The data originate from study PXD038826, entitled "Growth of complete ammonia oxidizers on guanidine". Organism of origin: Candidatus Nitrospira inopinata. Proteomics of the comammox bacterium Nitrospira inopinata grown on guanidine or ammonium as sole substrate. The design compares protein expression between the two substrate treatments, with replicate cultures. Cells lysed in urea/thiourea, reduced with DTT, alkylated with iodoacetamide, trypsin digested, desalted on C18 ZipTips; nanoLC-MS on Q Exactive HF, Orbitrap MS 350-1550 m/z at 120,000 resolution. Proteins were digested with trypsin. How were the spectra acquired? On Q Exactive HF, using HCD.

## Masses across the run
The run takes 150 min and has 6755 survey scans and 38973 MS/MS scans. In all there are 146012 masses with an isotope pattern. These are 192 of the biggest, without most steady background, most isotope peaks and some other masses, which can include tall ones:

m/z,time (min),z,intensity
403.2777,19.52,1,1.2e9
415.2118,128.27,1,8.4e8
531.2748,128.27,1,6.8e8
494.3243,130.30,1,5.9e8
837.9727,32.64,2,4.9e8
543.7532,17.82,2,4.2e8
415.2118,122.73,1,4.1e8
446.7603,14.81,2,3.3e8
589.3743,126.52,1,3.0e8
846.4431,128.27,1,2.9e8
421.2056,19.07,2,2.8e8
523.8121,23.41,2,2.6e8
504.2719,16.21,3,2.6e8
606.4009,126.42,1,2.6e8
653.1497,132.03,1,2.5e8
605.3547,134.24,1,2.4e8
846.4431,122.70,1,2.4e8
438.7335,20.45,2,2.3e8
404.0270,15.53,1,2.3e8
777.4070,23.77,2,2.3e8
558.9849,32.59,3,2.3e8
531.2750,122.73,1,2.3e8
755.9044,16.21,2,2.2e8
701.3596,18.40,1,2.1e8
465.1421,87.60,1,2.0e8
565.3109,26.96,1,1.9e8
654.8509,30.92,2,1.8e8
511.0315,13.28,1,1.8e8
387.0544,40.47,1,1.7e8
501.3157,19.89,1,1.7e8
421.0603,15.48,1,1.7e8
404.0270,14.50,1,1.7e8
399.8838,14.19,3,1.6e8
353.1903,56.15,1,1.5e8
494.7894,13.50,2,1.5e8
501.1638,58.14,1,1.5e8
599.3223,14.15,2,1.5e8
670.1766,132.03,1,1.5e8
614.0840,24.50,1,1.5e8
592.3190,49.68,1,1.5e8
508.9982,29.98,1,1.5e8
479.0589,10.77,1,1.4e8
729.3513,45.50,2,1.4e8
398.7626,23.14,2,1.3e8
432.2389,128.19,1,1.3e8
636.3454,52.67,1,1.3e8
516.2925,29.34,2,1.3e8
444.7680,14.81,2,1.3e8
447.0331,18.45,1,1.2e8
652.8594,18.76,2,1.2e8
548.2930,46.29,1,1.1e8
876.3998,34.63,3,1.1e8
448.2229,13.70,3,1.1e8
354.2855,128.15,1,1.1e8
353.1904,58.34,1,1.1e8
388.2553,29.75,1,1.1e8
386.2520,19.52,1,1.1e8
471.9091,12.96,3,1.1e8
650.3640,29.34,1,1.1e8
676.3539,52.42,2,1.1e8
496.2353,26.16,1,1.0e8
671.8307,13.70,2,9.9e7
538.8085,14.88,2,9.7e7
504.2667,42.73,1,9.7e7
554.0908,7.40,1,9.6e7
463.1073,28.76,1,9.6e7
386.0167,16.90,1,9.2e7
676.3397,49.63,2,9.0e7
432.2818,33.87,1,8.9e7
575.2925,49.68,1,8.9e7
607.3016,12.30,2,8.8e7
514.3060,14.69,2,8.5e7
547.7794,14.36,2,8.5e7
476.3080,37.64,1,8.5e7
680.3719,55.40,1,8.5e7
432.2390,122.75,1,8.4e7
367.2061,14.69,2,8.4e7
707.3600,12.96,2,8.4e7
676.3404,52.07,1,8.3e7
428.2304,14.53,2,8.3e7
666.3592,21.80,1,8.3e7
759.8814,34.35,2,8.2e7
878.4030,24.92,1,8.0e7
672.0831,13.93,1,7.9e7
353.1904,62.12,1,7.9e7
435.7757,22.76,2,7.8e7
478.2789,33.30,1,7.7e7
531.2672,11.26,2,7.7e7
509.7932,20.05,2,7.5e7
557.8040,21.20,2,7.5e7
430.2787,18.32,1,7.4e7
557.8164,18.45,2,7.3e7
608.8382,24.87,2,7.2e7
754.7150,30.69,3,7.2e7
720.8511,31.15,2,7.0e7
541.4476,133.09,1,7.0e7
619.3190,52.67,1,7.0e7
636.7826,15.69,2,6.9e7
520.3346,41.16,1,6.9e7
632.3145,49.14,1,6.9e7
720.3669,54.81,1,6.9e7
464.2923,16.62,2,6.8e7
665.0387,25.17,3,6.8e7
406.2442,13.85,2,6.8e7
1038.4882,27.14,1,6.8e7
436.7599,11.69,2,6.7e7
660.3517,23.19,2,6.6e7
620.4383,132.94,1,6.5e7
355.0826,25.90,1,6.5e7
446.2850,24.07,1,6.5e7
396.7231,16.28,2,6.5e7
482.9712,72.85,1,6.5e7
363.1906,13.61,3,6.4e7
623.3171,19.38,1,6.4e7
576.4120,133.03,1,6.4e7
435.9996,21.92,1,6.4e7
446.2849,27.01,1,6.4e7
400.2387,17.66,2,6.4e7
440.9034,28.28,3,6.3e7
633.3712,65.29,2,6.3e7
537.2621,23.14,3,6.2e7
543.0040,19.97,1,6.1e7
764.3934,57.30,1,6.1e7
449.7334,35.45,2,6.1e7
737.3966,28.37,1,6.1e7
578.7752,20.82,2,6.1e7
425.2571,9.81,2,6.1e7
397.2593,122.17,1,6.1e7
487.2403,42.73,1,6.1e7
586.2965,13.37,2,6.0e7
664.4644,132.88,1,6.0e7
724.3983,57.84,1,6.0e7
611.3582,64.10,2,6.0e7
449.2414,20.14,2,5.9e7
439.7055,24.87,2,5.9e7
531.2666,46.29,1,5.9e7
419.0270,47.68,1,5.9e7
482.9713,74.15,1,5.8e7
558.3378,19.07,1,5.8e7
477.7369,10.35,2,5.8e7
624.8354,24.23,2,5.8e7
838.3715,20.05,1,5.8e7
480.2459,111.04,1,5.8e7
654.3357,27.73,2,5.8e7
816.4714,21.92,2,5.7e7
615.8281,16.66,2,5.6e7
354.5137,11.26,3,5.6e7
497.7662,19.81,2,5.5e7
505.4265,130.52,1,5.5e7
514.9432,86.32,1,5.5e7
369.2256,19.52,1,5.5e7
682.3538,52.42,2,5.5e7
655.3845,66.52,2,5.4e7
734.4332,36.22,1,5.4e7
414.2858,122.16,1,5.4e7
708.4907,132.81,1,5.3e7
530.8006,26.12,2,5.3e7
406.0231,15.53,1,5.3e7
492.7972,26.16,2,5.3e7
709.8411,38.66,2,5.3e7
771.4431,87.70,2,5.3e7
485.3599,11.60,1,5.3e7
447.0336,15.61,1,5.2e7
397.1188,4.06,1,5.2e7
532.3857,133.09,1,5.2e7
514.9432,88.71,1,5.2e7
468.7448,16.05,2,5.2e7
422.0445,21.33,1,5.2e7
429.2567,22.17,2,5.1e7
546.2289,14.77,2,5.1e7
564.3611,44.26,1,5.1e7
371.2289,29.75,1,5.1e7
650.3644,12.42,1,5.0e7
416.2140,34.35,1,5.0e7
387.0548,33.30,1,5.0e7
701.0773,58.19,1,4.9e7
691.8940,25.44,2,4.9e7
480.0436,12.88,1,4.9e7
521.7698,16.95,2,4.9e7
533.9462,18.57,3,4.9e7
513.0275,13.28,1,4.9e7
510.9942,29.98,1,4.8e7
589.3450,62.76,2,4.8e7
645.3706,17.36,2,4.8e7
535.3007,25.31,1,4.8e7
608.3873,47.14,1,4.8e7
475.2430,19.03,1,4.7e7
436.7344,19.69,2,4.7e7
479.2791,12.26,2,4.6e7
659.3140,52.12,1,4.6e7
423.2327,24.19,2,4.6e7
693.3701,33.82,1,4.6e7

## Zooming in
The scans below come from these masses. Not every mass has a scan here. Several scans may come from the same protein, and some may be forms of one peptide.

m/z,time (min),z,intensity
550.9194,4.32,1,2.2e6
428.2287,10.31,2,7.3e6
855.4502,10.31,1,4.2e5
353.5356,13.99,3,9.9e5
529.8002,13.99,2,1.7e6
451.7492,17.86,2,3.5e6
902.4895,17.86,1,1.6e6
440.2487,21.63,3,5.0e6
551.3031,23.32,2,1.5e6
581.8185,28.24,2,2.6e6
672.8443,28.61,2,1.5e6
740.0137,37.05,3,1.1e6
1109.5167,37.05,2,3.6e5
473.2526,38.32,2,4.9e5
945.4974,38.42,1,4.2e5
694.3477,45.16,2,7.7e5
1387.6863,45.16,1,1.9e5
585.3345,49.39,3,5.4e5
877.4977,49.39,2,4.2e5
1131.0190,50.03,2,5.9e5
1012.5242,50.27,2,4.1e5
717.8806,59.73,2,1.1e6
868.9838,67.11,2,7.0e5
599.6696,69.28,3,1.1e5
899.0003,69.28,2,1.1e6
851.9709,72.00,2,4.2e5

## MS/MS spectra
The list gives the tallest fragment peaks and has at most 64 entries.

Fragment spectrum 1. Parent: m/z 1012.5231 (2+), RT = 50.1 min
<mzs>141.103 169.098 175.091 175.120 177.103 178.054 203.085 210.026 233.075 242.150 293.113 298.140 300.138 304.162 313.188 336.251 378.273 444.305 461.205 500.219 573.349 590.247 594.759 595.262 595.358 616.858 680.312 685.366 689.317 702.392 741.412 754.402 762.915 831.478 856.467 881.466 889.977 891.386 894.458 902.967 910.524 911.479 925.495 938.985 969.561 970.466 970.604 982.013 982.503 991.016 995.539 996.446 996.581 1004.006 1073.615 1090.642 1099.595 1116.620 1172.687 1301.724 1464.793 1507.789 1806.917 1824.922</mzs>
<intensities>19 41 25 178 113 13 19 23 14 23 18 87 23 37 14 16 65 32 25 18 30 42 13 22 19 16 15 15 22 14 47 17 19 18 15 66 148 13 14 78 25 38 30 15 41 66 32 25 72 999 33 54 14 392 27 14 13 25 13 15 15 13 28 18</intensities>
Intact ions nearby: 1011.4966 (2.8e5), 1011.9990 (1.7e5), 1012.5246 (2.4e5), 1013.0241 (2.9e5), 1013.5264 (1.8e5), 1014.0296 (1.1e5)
Assignments: 175.120 y1 +R | 444.305 y3 +IR | 573.349 y4 +E | 702.392 y5 +E | 616.858 y9 2+ | 762.915 y11 2+ +YE | 911.479 y14 2+ +PAE | 203.085 b2 +MA | 300.138 b3 +P | 500.219 b5 +AE | 891.386 b8 +YEV | 685.366 y5-NH3 | 856.467 y6-NH3 | 1116.620 y8-NH3 | 1507.789 y11-NH3 | 754.402 y11-NH3 2+ | 902.967 y14-NH3 2+ | 175.091 a2 | 1004.006 parent-NH3 2+ | 298.140 int(PAE) | 461.205 int(PAEY) | 590.247 int(PAEYE) | 689.317 int(PAEYEV)
Putative peptide: MAPAEYEVFLK(+43.01)EEIRR
Conf.: 80%
Also possible: (+43.01)-MAPAEYEVFLKEEIRR - 10%; something else - 10%
The fragments leave the site open.

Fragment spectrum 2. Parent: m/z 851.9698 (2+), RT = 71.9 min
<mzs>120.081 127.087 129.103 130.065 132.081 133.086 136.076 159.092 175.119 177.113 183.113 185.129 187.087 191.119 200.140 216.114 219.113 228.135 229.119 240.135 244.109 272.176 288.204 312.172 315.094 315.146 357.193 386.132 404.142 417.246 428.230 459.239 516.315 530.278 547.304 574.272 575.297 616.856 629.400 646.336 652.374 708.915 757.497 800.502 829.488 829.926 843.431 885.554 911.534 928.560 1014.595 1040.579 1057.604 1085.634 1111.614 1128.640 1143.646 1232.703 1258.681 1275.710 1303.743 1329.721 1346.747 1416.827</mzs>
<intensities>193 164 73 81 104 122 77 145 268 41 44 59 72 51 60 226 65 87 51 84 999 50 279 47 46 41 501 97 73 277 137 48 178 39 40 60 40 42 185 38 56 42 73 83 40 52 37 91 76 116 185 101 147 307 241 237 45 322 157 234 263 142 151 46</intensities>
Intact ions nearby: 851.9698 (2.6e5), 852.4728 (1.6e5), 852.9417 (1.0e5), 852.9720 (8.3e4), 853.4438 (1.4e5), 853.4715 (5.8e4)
Assignments: 175.119 y1 +R | 288.204 y2 +L | 417.246 y3 +E | 516.315 y4 +V | 629.400 y5 +L | 800.502 y6 +K(+43.01) | 928.560 y7 +Q | 1057.604 y8 +E | 1128.640 y9 +A | 1275.710 y10 +F | 1346.747 y11 +A | 244.109 b2 +GW | 357.193 b3 +L | 428.230 b4 +A | 575.297 b5 +F | 646.336 b6 +A | 911.534 y7-NH3 | 1040.579 y8-NH3 | 1111.614 y9-NH3 | 1258.681 y10-NH3 | 1329.721 y11-NH3 | 216.114 a2 | 547.304 a5 | 185.129 int(LA) | 191.119 int(AF-CO) | 219.113 int(AF) | 229.119 int(VE) | 120.081 immonium F | 159.092 immonium W
Putative peptide: GWLAFAEQK(+43.01)LVELR
Conf.: 90%

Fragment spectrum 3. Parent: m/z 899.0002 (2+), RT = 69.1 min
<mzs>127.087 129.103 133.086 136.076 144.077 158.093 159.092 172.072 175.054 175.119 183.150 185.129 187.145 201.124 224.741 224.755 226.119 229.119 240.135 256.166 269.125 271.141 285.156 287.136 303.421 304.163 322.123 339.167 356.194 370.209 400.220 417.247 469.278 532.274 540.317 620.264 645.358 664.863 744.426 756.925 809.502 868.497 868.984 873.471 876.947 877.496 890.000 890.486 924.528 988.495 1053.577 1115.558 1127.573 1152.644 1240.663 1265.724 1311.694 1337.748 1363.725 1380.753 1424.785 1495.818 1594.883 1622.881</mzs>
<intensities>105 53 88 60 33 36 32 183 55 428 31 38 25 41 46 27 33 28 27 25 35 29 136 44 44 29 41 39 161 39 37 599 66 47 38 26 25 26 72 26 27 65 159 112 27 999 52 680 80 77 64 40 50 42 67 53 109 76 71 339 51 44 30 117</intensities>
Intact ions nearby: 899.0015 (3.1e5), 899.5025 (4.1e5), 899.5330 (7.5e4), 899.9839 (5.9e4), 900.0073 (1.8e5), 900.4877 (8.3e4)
Assignments: 175.119 y1 +R | 304.163 y2 +E | 417.247 y3 +L | 532.274 y4 +D | 645.358 y5 +L | 744.426 y6 +V | 873.471 y7 +E | 988.495 y8 +D | 664.863 y11 2+ +ALR | 756.925 y13 2+ +AL | 172.072 b1 +(+43.01)-Q | 285.156 b2 +I | 356.194 b3 +A | 469.278 b4 +L | 540.317 b5 +A | 809.502 b7 +LR | 924.528 b8 +D | 1053.577 b9 +E | 1152.644 b10 +V | 1265.724 b11 +L | 1380.753 b12 +D | 1622.881 b14 +LE | 158.093 y1-NH3 | 287.136 y2-NH3 | 400.220 y3-NH3 | 1127.573 y9-NH3 | 1240.663 y10-NH3 | 1311.694 y11-NH3 | 1424.785 y12-NH3 | 1495.818 y13-NH3 | 339.167 b3-NH3 | 1363.725 b12-NH3 | 144.077 a1 | 1594.883 a14 | 890.000 parent-H2O 2+ | 890.486 parent-NH3 2+ | 185.129 int(IA) | 201.124 int(EV-CO) | 229.119 int(EV) | 256.166 int(ALA)
Putative peptide: (+43.01)-QIALALRDEVLDLER
Conf.: 90%

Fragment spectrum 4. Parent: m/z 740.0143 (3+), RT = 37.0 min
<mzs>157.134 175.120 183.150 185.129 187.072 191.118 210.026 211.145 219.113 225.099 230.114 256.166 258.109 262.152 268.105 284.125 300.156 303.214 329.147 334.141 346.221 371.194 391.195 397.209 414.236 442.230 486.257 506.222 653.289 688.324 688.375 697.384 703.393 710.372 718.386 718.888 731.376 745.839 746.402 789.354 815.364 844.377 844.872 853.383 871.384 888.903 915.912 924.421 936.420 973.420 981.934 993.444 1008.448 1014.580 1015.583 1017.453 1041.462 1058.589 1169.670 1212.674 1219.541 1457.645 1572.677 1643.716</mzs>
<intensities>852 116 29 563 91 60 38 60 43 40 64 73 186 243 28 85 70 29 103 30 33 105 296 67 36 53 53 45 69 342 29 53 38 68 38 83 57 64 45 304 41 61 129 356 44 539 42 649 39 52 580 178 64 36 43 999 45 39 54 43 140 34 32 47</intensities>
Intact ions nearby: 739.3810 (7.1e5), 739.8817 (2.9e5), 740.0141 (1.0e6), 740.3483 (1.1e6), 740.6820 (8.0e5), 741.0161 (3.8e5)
Assignments: 175.120 y1 +R | 262.152 y2 +S | 391.195 y3 +E | 506.222 y4 +D | 653.289 y5 +F | 936.420 y7 +PW | 993.444 y8 +G | 1219.541 y10 +PE | 688.324 y11 2+ +R | 745.839 y12 2+ +D | 789.354 y13 2+ +S | 853.383 y14 2+ +Q | 888.903 y15 2+ +A | 924.421 y16 2+ +A | 981.934 y17 2+ +D | 1017.453 y18 2+ +A | 185.129 b2 +AL | 256.166 b3 +A | 371.194 b4 +D | 442.230 b5 +A | 844.377 y14-H2O 2+ | 844.872 y14-NH3 2+ | 915.912 y16-NH3 2+ | 973.420 y17-NH3 2+ | 1008.448 y18-H2O 2+ | 157.134 a2 | 414.236 a5 | 187.072 int(AD) | 258.109 int(ADA) | 284.125 int(PEG) | 300.156 int(LAD) | 329.147 int(ADAA)
Putative peptide: ALADAAQSDRPEGPWFDESR
Conf.: 99%

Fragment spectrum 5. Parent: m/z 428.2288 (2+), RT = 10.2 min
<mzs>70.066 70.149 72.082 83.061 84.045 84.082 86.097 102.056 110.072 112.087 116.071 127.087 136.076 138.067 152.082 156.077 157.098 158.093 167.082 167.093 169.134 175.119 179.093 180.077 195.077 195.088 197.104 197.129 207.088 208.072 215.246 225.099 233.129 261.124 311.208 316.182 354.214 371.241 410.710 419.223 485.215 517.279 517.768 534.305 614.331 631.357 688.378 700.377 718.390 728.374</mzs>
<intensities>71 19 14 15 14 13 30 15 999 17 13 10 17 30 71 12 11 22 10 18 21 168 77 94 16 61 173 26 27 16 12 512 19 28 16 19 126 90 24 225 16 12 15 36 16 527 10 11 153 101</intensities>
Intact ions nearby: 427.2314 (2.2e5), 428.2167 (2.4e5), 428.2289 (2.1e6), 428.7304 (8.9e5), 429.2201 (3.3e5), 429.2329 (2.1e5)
Assignments: 175.119 y1 +R | 371.241 y3 +PV | 534.305 y4 +Y | 631.357 y5 +P | 316.182 y5 2+ | 718.390 y6 +S | 225.099 b2 +HS | 485.215 b4 +PY | 158.093 y1-NH3 | 354.214 y3-NH3 | 517.279 y4-NH3 | 614.331 y5-NH3 | 700.377 y6-H2O | 207.088 b2-H2O | 197.104 a2 | 419.223 parent-H2O 2+ | 169.134 int(PV-CO) | 197.129 int(PV) | 233.129 int(PY-CO) | 261.124 int(PY) | 70.066 immonium P | 72.082 immonium V | 110.072 immonium H | 112.087 immonium R-NH3 | 136.076 immonium Y
Putative peptide: HSPYPVR
Conf.: 99%

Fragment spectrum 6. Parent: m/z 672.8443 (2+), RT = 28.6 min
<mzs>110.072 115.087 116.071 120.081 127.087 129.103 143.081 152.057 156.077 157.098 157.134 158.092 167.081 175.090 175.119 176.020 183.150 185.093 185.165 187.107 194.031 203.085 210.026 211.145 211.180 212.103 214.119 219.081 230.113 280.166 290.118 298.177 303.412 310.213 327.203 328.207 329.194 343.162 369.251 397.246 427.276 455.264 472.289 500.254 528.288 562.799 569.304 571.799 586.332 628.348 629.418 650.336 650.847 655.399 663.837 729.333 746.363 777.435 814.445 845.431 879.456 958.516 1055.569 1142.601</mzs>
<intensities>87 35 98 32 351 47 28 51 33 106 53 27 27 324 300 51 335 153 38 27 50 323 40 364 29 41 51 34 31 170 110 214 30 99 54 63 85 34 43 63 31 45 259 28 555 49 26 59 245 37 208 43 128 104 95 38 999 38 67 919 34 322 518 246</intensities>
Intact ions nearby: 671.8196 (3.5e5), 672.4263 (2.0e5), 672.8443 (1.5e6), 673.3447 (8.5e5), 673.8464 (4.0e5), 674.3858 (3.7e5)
Assignments: 175.119 y1 +R | 472.289 y4 +PTV | 586.332 y5 +N | 746.363 y6 +C(+57.02) | 845.431 y7 +V | 958.516 y8 +L | 1055.569 y9 +P | 528.288 y9 2+ | 1142.601 y10 +S | 571.799 y10 2+ | 203.085 b2 +AM | 290.118 b3 +S | 500.254 b5 +PL | 158.092 y1-NH3 | 455.264 y4-NH3 | 569.304 y5-NH3 | 729.333 y6-NH3 | 562.799 y10-H2O 2+ | 175.090 a2 | 663.837 parent-H2O 2+ | 157.098 int(SP-CO) | 167.081 int(SP-H2O) | 183.150 int(PL-CO) | 185.093 int(SP) | 211.145 int(PL) | 212.103 int(NP) | 219.081 int(MS) | 280.166 int(SPL-H2O) | 298.177 int(SPL) | 310.213 int(PLV) | 397.246 int(SPLV)
Putative peptide: AMSPLVC(+57.02)NPTVR
Conf.: 99%

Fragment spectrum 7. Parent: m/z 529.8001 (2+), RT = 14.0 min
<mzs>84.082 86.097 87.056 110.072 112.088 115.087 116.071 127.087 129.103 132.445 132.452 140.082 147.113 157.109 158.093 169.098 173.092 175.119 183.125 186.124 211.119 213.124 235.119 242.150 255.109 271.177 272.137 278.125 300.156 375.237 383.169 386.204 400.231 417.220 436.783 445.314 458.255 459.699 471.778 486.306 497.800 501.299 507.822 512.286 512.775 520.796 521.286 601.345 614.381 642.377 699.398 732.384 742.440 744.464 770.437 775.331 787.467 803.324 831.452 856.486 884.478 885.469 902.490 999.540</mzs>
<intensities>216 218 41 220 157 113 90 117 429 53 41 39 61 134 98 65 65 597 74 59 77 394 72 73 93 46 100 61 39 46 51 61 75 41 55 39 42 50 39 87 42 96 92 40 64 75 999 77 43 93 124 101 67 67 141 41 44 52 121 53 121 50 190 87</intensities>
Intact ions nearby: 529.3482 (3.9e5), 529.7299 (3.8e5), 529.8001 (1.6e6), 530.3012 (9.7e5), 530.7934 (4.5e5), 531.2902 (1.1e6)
Assignments: 175.119 y1 +R | 417.220 y4 +GAN | 601.345 y6 +AL | 732.384 y7 +M | 831.452 y8 +V | 902.490 y9 +A | 458.255 b4 | 642.377 b6 +AL | 699.398 b7 +G | 770.437 b8 +A | 884.478 b9 +N | 157.109 y1-H2O | 158.093 y1-NH3 | 272.137 y2-NH3 | 885.469 y9-NH3 | 211.119 b2-NH3 | 614.381 a6 | 742.440 a8 | 856.486 a9 | 520.796 parent-H2O 2+ | 521.286 parent-NH3 2+ | 242.150 int(ALG) | 86.097 immonium L/I | 87.056 immonium N | 112.088 immonium R-NH3
Putative peptide: RAVMALGANR
Conf.: 99%

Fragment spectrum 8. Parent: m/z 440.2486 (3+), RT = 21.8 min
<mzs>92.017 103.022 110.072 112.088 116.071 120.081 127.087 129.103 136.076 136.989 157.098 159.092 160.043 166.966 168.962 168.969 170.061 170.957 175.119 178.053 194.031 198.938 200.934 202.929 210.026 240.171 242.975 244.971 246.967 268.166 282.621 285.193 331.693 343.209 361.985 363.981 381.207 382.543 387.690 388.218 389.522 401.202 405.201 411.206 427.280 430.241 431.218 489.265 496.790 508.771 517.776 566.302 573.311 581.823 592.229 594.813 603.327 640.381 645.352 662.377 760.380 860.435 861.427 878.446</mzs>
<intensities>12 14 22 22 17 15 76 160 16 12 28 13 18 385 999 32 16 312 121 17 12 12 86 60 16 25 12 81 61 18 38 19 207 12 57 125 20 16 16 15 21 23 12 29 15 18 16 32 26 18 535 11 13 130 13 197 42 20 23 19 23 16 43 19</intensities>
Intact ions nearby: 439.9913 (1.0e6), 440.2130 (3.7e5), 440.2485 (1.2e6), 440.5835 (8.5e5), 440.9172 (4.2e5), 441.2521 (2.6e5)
Assignments: 175.119 y1 +R | 662.377 y5 | 331.693 y5 2+ | 878.446 y7 +TD | 489.265 y8 2+ +V | 517.776 y9 2+ +G | 581.823 y10 2+ +K | 388.218 y10 3+ | 157.098 b1 +(+43.01)-I | 285.193 b2 +K | 427.280 y3-NH3 | 645.352 y5-NH3 | 760.380 y6-NH3 | 860.435 y7-H2O | 861.427 y7-NH3 | 431.218 y7-NH3 2+ | 508.771 y9-H2O 2+ | 573.311 y10-NH3 2+ | 268.166 b2-NH3 | 129.103 a1 | 112.088 immonium R-NH3
Putative peptide: (+43.01)-IKGVTDSMIRR
Conf.: 55%
Also possible: IK(+43.01)GVTDSMIRR - 30%
The fragments leave the site open.

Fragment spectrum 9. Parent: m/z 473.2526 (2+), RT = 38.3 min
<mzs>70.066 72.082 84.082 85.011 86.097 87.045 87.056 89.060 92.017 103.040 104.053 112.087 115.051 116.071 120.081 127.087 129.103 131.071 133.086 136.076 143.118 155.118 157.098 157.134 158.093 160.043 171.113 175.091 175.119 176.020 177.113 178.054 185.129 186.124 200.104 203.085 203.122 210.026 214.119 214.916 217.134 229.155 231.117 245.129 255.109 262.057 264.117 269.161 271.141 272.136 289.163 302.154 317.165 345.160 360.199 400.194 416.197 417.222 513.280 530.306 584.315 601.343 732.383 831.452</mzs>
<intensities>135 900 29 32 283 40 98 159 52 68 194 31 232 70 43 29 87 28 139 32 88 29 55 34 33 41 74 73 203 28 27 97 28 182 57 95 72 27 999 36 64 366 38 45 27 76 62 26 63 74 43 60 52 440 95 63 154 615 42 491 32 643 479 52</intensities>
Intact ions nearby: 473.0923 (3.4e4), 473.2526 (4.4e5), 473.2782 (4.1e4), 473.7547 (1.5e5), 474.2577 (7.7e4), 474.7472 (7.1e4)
Against scan 7, the neutral mass is about 113.10 Da lighter. The peaks in common include that scan's y1, y4, y6, y7 and y8. Shifted by that mass: scan 7's b4 to 345.160 (b3 here).
Assignments: 175.119 y1 +R | 289.163 y2 +N | 360.199 y3 +A | 417.222 y4 +G | 530.306 y5 +L | 601.343 y6 +A | 732.383 y7 +M | 831.452 y8 +V | 115.051 b1 +(+43.01)-A | 214.119 b2 +V | 345.160 b3 +M | 416.197 b4 +A | 158.093 y1-NH3 | 272.136 y2-NH3 | 400.194 y4-NH3 | 513.280 y5-NH3 | 584.315 y6-NH3 | 87.056 a1 | 186.124 a2 | 317.165 a3 | 143.118 int(LG-CO) | 157.134 int(AL-CO) | 171.113 int(LG) | 175.091 int(MA-CO) | 185.129 int(AL) | 203.085 int(MA) | 203.122 int(VM-CO) | 231.117 int(VM) | 302.154 int(VMA) | 72.082 immonium V | 86.097 immonium L/I | 104.053 immonium M | 112.087 immonium R-NH3
Putative peptide: (+43.01)-AVMALGANR
Conf.: 90%

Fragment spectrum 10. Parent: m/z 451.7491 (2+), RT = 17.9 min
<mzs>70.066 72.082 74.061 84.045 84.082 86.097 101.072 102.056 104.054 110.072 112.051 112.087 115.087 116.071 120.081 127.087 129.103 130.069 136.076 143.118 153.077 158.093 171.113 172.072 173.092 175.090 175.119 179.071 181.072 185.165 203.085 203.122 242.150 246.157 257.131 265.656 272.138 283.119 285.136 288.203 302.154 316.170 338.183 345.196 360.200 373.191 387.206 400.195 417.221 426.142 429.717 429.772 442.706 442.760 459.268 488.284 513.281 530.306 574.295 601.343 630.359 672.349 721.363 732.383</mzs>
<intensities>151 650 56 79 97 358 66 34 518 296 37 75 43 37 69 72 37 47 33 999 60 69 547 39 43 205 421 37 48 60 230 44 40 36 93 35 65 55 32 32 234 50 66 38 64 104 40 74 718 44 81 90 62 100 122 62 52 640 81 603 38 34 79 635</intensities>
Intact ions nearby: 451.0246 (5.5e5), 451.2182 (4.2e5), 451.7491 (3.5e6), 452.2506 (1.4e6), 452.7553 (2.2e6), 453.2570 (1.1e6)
Compared with scan 9, this peptide measures about 43.01 Da lighter. Recurring here: scan 9's y1, y3, y4, y5, y6 and y7. Moved by the same mass: scan 9's b2 to 171.113, b3 to 302.154, b4 to 373.191.
Assignments: 175.119 y1 +R | 360.200 y3 +AN | 417.221 y4 +G | 530.306 y5 +L | 265.656 y5 2+ | 601.343 y6 +A | 732.383 y7 +M | 171.113 b2 +AV | 302.154 b3 +M | 373.191 b4 +A | 158.093 y1-NH3 | 272.138 y2-NH3 | 400.195 y4-NH3 | 513.281 y5-NH3 | 143.118 a2 | 345.196 a4 | 175.090 int(MA-CO) | 203.085 int(MA) | 242.150 int(ALG) | 316.170 int(MAL) | 72.082 immonium V | 86.097 immonium L/I | 104.054 immonium M | 112.087 immonium R-NH3
Putative peptide: AVMALGANR
Conf.: 99%

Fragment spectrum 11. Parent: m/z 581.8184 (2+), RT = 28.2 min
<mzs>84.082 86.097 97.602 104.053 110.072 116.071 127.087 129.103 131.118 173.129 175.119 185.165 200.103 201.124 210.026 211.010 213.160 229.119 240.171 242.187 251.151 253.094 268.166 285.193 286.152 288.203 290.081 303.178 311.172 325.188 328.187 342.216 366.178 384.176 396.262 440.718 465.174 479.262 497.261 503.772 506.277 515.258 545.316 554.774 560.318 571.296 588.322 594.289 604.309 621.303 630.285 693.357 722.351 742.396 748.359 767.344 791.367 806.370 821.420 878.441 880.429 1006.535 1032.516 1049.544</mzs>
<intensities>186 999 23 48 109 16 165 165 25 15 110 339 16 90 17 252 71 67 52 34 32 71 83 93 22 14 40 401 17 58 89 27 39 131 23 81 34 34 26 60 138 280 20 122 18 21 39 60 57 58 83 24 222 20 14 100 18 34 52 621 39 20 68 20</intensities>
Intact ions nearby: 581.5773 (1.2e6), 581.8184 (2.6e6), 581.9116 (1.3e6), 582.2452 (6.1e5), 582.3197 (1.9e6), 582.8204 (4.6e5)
Assignments: 175.119 y1 +R | 288.203 y2 +I | 506.277 y4 +SM | 621.303 y5 +D | 722.351 y6 +T | 821.420 y7 +V | 878.441 y8 +G | 1006.535 y9 +K | 503.772 y9 2+ | 285.193 b2 +(+43.01)-IK | 342.216 b3 +G | 268.166 b2-NH3 | 325.188 b3-NH3 | 129.103 a1 | 173.129 int(VT-CO) | 201.124 int(VT) | 84.082 immonium K-NH3 | 86.097 immonium L/I | 104.053 immonium M
Putative peptide: (+43.01)-IKGVTDSMIR
Conf.: 50%
Also possible: IK(+43.01)GVTDSMIR - 35%; something else - 15%
The fragments leave the site open.

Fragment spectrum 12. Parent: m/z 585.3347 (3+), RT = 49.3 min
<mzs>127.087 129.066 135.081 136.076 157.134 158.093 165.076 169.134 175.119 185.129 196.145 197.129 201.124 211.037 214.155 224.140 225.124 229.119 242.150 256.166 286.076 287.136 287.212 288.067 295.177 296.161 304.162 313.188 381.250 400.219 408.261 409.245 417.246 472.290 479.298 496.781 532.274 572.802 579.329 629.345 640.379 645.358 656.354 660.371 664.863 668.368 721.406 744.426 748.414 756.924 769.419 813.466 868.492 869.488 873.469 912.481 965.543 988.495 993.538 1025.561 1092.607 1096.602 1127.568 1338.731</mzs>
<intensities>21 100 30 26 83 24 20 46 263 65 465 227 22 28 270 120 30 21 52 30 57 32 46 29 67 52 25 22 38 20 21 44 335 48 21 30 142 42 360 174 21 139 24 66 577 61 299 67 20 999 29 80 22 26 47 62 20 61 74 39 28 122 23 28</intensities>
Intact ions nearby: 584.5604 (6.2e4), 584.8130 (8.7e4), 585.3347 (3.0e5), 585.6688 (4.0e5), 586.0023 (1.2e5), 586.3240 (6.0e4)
Against scan 3, the neutral mass is about 43.00 Da lighter. Shared peaks include scan 3's y3, y4, y5, y6, y7, y8, y11 2+ and y13 2+. Shifted by that mass: that scan's b2 to 242.150, b3 to 313.188.
Assignments: 175.119 y1 +R | 304.162 y2 +E | 417.246 y3 +L | 532.274 y4 +D | 645.358 y5 +L | 744.426 y6 +V | 873.469 y7 +E | 988.495 y8 +D | 572.802 y9 2+ +R | 629.345 y10 2+ +L | 664.863 y11 2+ +A | 721.406 y12 2+ +L | 756.924 y13 2+ +A | 813.466 y14 2+ +I | 242.150 b2 +QI | 313.188 b3 +A | 158.093 y1-NH3 | 287.136 y2-NH3 | 400.219 y3-NH3 | 1127.568 y9-NH3 | 656.354 y11-NH3 2+ | 748.414 y13-NH3 2+ | 224.140 b2-H2O | 225.124 b2-NH3 | 295.177 b3-H2O | 296.161 b3-NH3 | 408.261 b4-H2O | 409.245 b4-NH3 | 479.298 b5-H2O | 993.538 b9-NH3 | 496.781 b9-H2O 2+ | 1092.607 b10-NH3 | 660.371 b12-H2O 2+ | 214.155 a2 | 579.329 parent-H2O 3+ | 157.134 int(IA-CO) | 185.129 int(IA) | 201.124 int(EV-CO) | 229.119 int(EV) | 256.166 int(ALA)
Putative peptide: QIALALRDEVLDLER
Conf.: 99%

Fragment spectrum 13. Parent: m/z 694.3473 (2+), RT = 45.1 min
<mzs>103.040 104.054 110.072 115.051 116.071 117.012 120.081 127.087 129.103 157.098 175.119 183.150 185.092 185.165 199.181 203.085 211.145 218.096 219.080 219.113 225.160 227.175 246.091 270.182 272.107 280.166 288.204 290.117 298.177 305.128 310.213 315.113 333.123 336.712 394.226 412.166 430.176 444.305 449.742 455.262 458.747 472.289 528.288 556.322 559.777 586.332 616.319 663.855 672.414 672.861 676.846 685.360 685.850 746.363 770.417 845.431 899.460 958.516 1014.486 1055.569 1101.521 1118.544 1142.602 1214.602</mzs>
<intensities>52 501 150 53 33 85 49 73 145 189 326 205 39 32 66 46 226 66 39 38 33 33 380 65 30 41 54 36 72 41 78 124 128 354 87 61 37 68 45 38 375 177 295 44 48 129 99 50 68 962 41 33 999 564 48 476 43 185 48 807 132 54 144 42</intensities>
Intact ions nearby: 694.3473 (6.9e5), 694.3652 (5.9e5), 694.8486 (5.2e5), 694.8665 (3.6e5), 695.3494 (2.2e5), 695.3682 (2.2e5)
Compared with scan 6, this peptide measures about 43.01 Da heavier. Shared peaks include that scan's y4, y5, y6, y7, y8, y9, y9 2+ and y10. Shifted by that mass: that scan's b2 to 246.091, b3 to 333.123.
Assignments: 175.119 y1 +R | 472.289 y4 +PTV | 586.332 y5 +N | 746.363 y6 +C(+57.02) | 845.431 y7 +V | 958.516 y8 +L | 1055.569 y9 +P | 528.288 y9 2+ | 1142.602 y10 +S | 115.051 b1 +(+43.01)-A | 246.091 b2 +M | 333.123 b3 +S | 430.176 b4 +P | 455.262 y4-NH3 | 315.113 b3-H2O | 412.166 b4-H2O | 218.096 a2 | 305.128 a3 | 157.098 int(SP-CO) | 183.150 int(PL-CO) | 185.092 int(SP) | 211.145 int(PL) | 219.080 int(MS) | 280.166 int(SPL-H2O) | 298.177 int(SPL) | 310.213 int(PLV) | 104.054 immonium M
Putative peptide: (+43.01)-AMSPLVC(+57.02)NPTVR
Conf.: 85%
Also possible: something else - 15%

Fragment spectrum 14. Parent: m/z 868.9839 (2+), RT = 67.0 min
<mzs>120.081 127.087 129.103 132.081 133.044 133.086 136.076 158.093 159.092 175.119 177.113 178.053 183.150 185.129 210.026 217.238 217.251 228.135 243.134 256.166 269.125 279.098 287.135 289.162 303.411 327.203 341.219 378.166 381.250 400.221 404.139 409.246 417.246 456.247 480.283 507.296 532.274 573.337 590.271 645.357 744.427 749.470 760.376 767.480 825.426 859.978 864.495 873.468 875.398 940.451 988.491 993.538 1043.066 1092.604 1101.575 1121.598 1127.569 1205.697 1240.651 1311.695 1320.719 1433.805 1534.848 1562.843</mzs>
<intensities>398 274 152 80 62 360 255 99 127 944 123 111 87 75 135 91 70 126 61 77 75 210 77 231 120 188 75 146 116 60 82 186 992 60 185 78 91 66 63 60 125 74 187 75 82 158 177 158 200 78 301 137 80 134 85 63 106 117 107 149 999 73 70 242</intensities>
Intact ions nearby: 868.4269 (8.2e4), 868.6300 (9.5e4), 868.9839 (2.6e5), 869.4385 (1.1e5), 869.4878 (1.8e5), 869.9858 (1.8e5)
Relative to scan 12, the neutral mass is about 17.03 Da lighter. Recurring here: that scan's y1, y3, y4, y5, y6, y7 and y8.
Assignments: 175.119 y1 +R | 417.246 y3 +LE | 532.274 y4 +D | 645.357 y5 +L | 744.427 y6 +V | 873.468 y7 +E | 988.491 y8 +D | 409.246 b4 | 480.283 b5 +A | 749.470 b7 +LR | 864.495 b8 +D | 993.538 b9 +E | 1092.604 b10 +V | 1205.697 b11 +L | 1320.719 b12 +D | 1433.805 b13 +L | 1562.843 b14 +E | 158.093 y1-NH3 | 287.135 y2-NH3 | 400.221 y3-NH3 | 1127.569 y9-NH3 | 1240.651 y10-NH3 | 1311.695 y11-NH3 | 381.250 a4 | 1534.848 a14 | 859.978 parent-H2O 2+ | 185.129 int(IA) | 243.134 int(LE) | 256.166 int(ALA)
Putative peptide: (-17.03)-QIALALRDEVLDLER
Conf.: 99%

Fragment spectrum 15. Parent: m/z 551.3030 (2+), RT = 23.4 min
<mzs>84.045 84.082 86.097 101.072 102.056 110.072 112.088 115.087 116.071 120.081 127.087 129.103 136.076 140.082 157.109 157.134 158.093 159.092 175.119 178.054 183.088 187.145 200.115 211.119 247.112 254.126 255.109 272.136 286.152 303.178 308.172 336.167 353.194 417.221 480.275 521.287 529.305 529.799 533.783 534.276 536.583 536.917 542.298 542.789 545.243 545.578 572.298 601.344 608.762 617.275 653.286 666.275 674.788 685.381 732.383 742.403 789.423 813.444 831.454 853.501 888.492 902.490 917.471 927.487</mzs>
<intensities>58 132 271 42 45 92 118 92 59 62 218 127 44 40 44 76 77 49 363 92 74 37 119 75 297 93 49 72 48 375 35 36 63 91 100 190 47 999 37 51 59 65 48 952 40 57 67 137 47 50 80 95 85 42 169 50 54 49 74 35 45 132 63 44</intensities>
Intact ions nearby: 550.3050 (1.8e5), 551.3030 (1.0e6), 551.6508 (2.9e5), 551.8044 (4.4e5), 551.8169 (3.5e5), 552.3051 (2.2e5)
Relative to scan 7, this peptide measures about 43.01 Da heavier. Shared peaks include that scan's y1, y4, y6, y7, y8 and y9. Shifted by that mass: scan 7's b6 to 685.381, b7 to 742.403, b8 to 813.444, b9 to 927.487.
Assignments: 175.119 y1 +R | 417.221 y4 +GAN | 601.344 y6 +AL | 732.383 y7 +M | 831.454 y8 +V | 902.490 y9 +A | 200.115 b1 +(+43.01)-R | 572.298 b5 | 685.381 b6 +L | 742.403 b7 +G | 813.444 b8 +A | 927.487 b9 +N | 157.109 y1-H2O | 158.093 y1-NH3 | 272.136 y2-NH3 | 254.126 b2-NH3 | 353.194 b3-NH3 | 542.298 parent-H2O 2+ | 542.789 parent-NH3 2+ | 86.097 immonium L/I | 112.088 immonium R-NH3
Putative peptide: (+43.01)-RAVMALGANR
Conf.: 85%
Also possible: something else - 15%

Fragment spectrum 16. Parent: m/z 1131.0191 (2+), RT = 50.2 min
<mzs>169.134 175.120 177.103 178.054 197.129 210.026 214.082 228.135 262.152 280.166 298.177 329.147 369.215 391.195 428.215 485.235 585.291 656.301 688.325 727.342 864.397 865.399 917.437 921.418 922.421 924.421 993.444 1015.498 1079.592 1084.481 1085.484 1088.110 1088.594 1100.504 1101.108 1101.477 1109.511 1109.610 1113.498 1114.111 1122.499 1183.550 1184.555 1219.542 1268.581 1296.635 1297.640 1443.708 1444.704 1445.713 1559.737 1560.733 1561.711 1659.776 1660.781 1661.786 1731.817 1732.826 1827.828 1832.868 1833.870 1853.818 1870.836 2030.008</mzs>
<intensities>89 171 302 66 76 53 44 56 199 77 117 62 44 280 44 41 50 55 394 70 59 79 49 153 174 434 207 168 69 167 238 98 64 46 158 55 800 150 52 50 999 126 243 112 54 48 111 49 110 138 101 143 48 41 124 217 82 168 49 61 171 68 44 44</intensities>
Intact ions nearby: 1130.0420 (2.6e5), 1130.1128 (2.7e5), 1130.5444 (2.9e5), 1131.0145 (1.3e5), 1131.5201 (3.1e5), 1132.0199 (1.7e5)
Relative to scan 4, this peptide measures about 43.00 Da heavier. Recurring here: that scan's y1, y2, y3, y8, y10, y11 2+ and y16 2+. Shifted by that mass: scan 4's b2 to 228.135, b5 to 485.235.
Assignments: 175.120 y1 +R | 262.152 y2 +S | 391.195 y3 +E | 993.444 y8 | 1219.542 y10 +PE | 688.325 y11 2+ +R | 924.421 y16 2+ | 228.135 b2 +(+43.01)-AL | 485.235 b5 +ADA | 1268.581 b12 | 1870.836 b17 | 1853.818 b17-NH3 | 329.147 int(ADAA)
Putative peptide: (+43.01)-ALADAAQSDRPEGPWFDESR
Conf.: 60%
Also possible: something else - 40%

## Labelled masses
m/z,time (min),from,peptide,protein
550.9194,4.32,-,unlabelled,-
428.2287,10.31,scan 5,HSPYPVR,metE
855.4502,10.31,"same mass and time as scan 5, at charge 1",HSPYPVR,metE
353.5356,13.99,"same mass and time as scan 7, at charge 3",RAVMALGANR,metE
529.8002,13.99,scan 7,RAVMALGANR,metE
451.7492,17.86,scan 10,AVMALGANR,metE
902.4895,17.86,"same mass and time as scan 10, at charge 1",AVMALGANR,metE
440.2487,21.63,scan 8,(+43.01)-IKGVTDSMIRR (site uncertain),metE
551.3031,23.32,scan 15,(+43.01)-RAVMALGANR,metE
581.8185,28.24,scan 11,(+43.01)-IKGVTDSMIR (site uncertain),metE
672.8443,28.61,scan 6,AMSPLVC(+57.02)NPTVR,metE
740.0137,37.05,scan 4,ALADAAQSDRPEGPWFDESR,metE
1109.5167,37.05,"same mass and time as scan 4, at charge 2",ALADAAQSDRPEGPWFDESR,metE
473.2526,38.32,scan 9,(+43.01)-AVMALGANR,metE
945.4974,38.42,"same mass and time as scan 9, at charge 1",(+43.01)-AVMALGANR,metE
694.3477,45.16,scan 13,(+43.01)-AMSPLVC(+57.02)NPTVR,metE
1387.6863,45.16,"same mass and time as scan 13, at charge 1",(+43.01)-AMSPLVC(+57.02)NPTVR,metE
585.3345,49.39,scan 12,QIALALRDEVLDLER,metE
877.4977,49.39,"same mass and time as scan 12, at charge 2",QIALALRDEVLDLER,metE
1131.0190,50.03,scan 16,(+43.01)-ALADAAQSDRPEGPWFDESR (uncertain),"metE, if the peptide is right"
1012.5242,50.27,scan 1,MAPAEYEVFLK(+43.01)EEIRR (site uncertain),metE
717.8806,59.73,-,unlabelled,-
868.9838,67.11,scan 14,(-17.03)-QIALALRDEVLDLER,metE
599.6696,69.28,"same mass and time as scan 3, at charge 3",(+43.01)-QIALALRDEVLDLER,metE
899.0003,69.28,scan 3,(+43.01)-QIALALRDEVLDLER,metE
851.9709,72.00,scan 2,GWLAFAEQK(+43.01)LVELR,metE

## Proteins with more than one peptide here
- Scans 1, 2, 3, 4, 5, 6, 7, 8, 9, 10, 11, 12, 13, 14 and 15: 10 peptides of 5-methyltetrahydropteroyltriglutamate--homocysteine methyltransferase (metE, A0A0S4KPR4, Candidatus Nitrospira). These scans cover residues 315-324, 352-385, 392-403, 406-423, 462-477 and 586-600 of its 769 residues. Scan 16 may belong here too.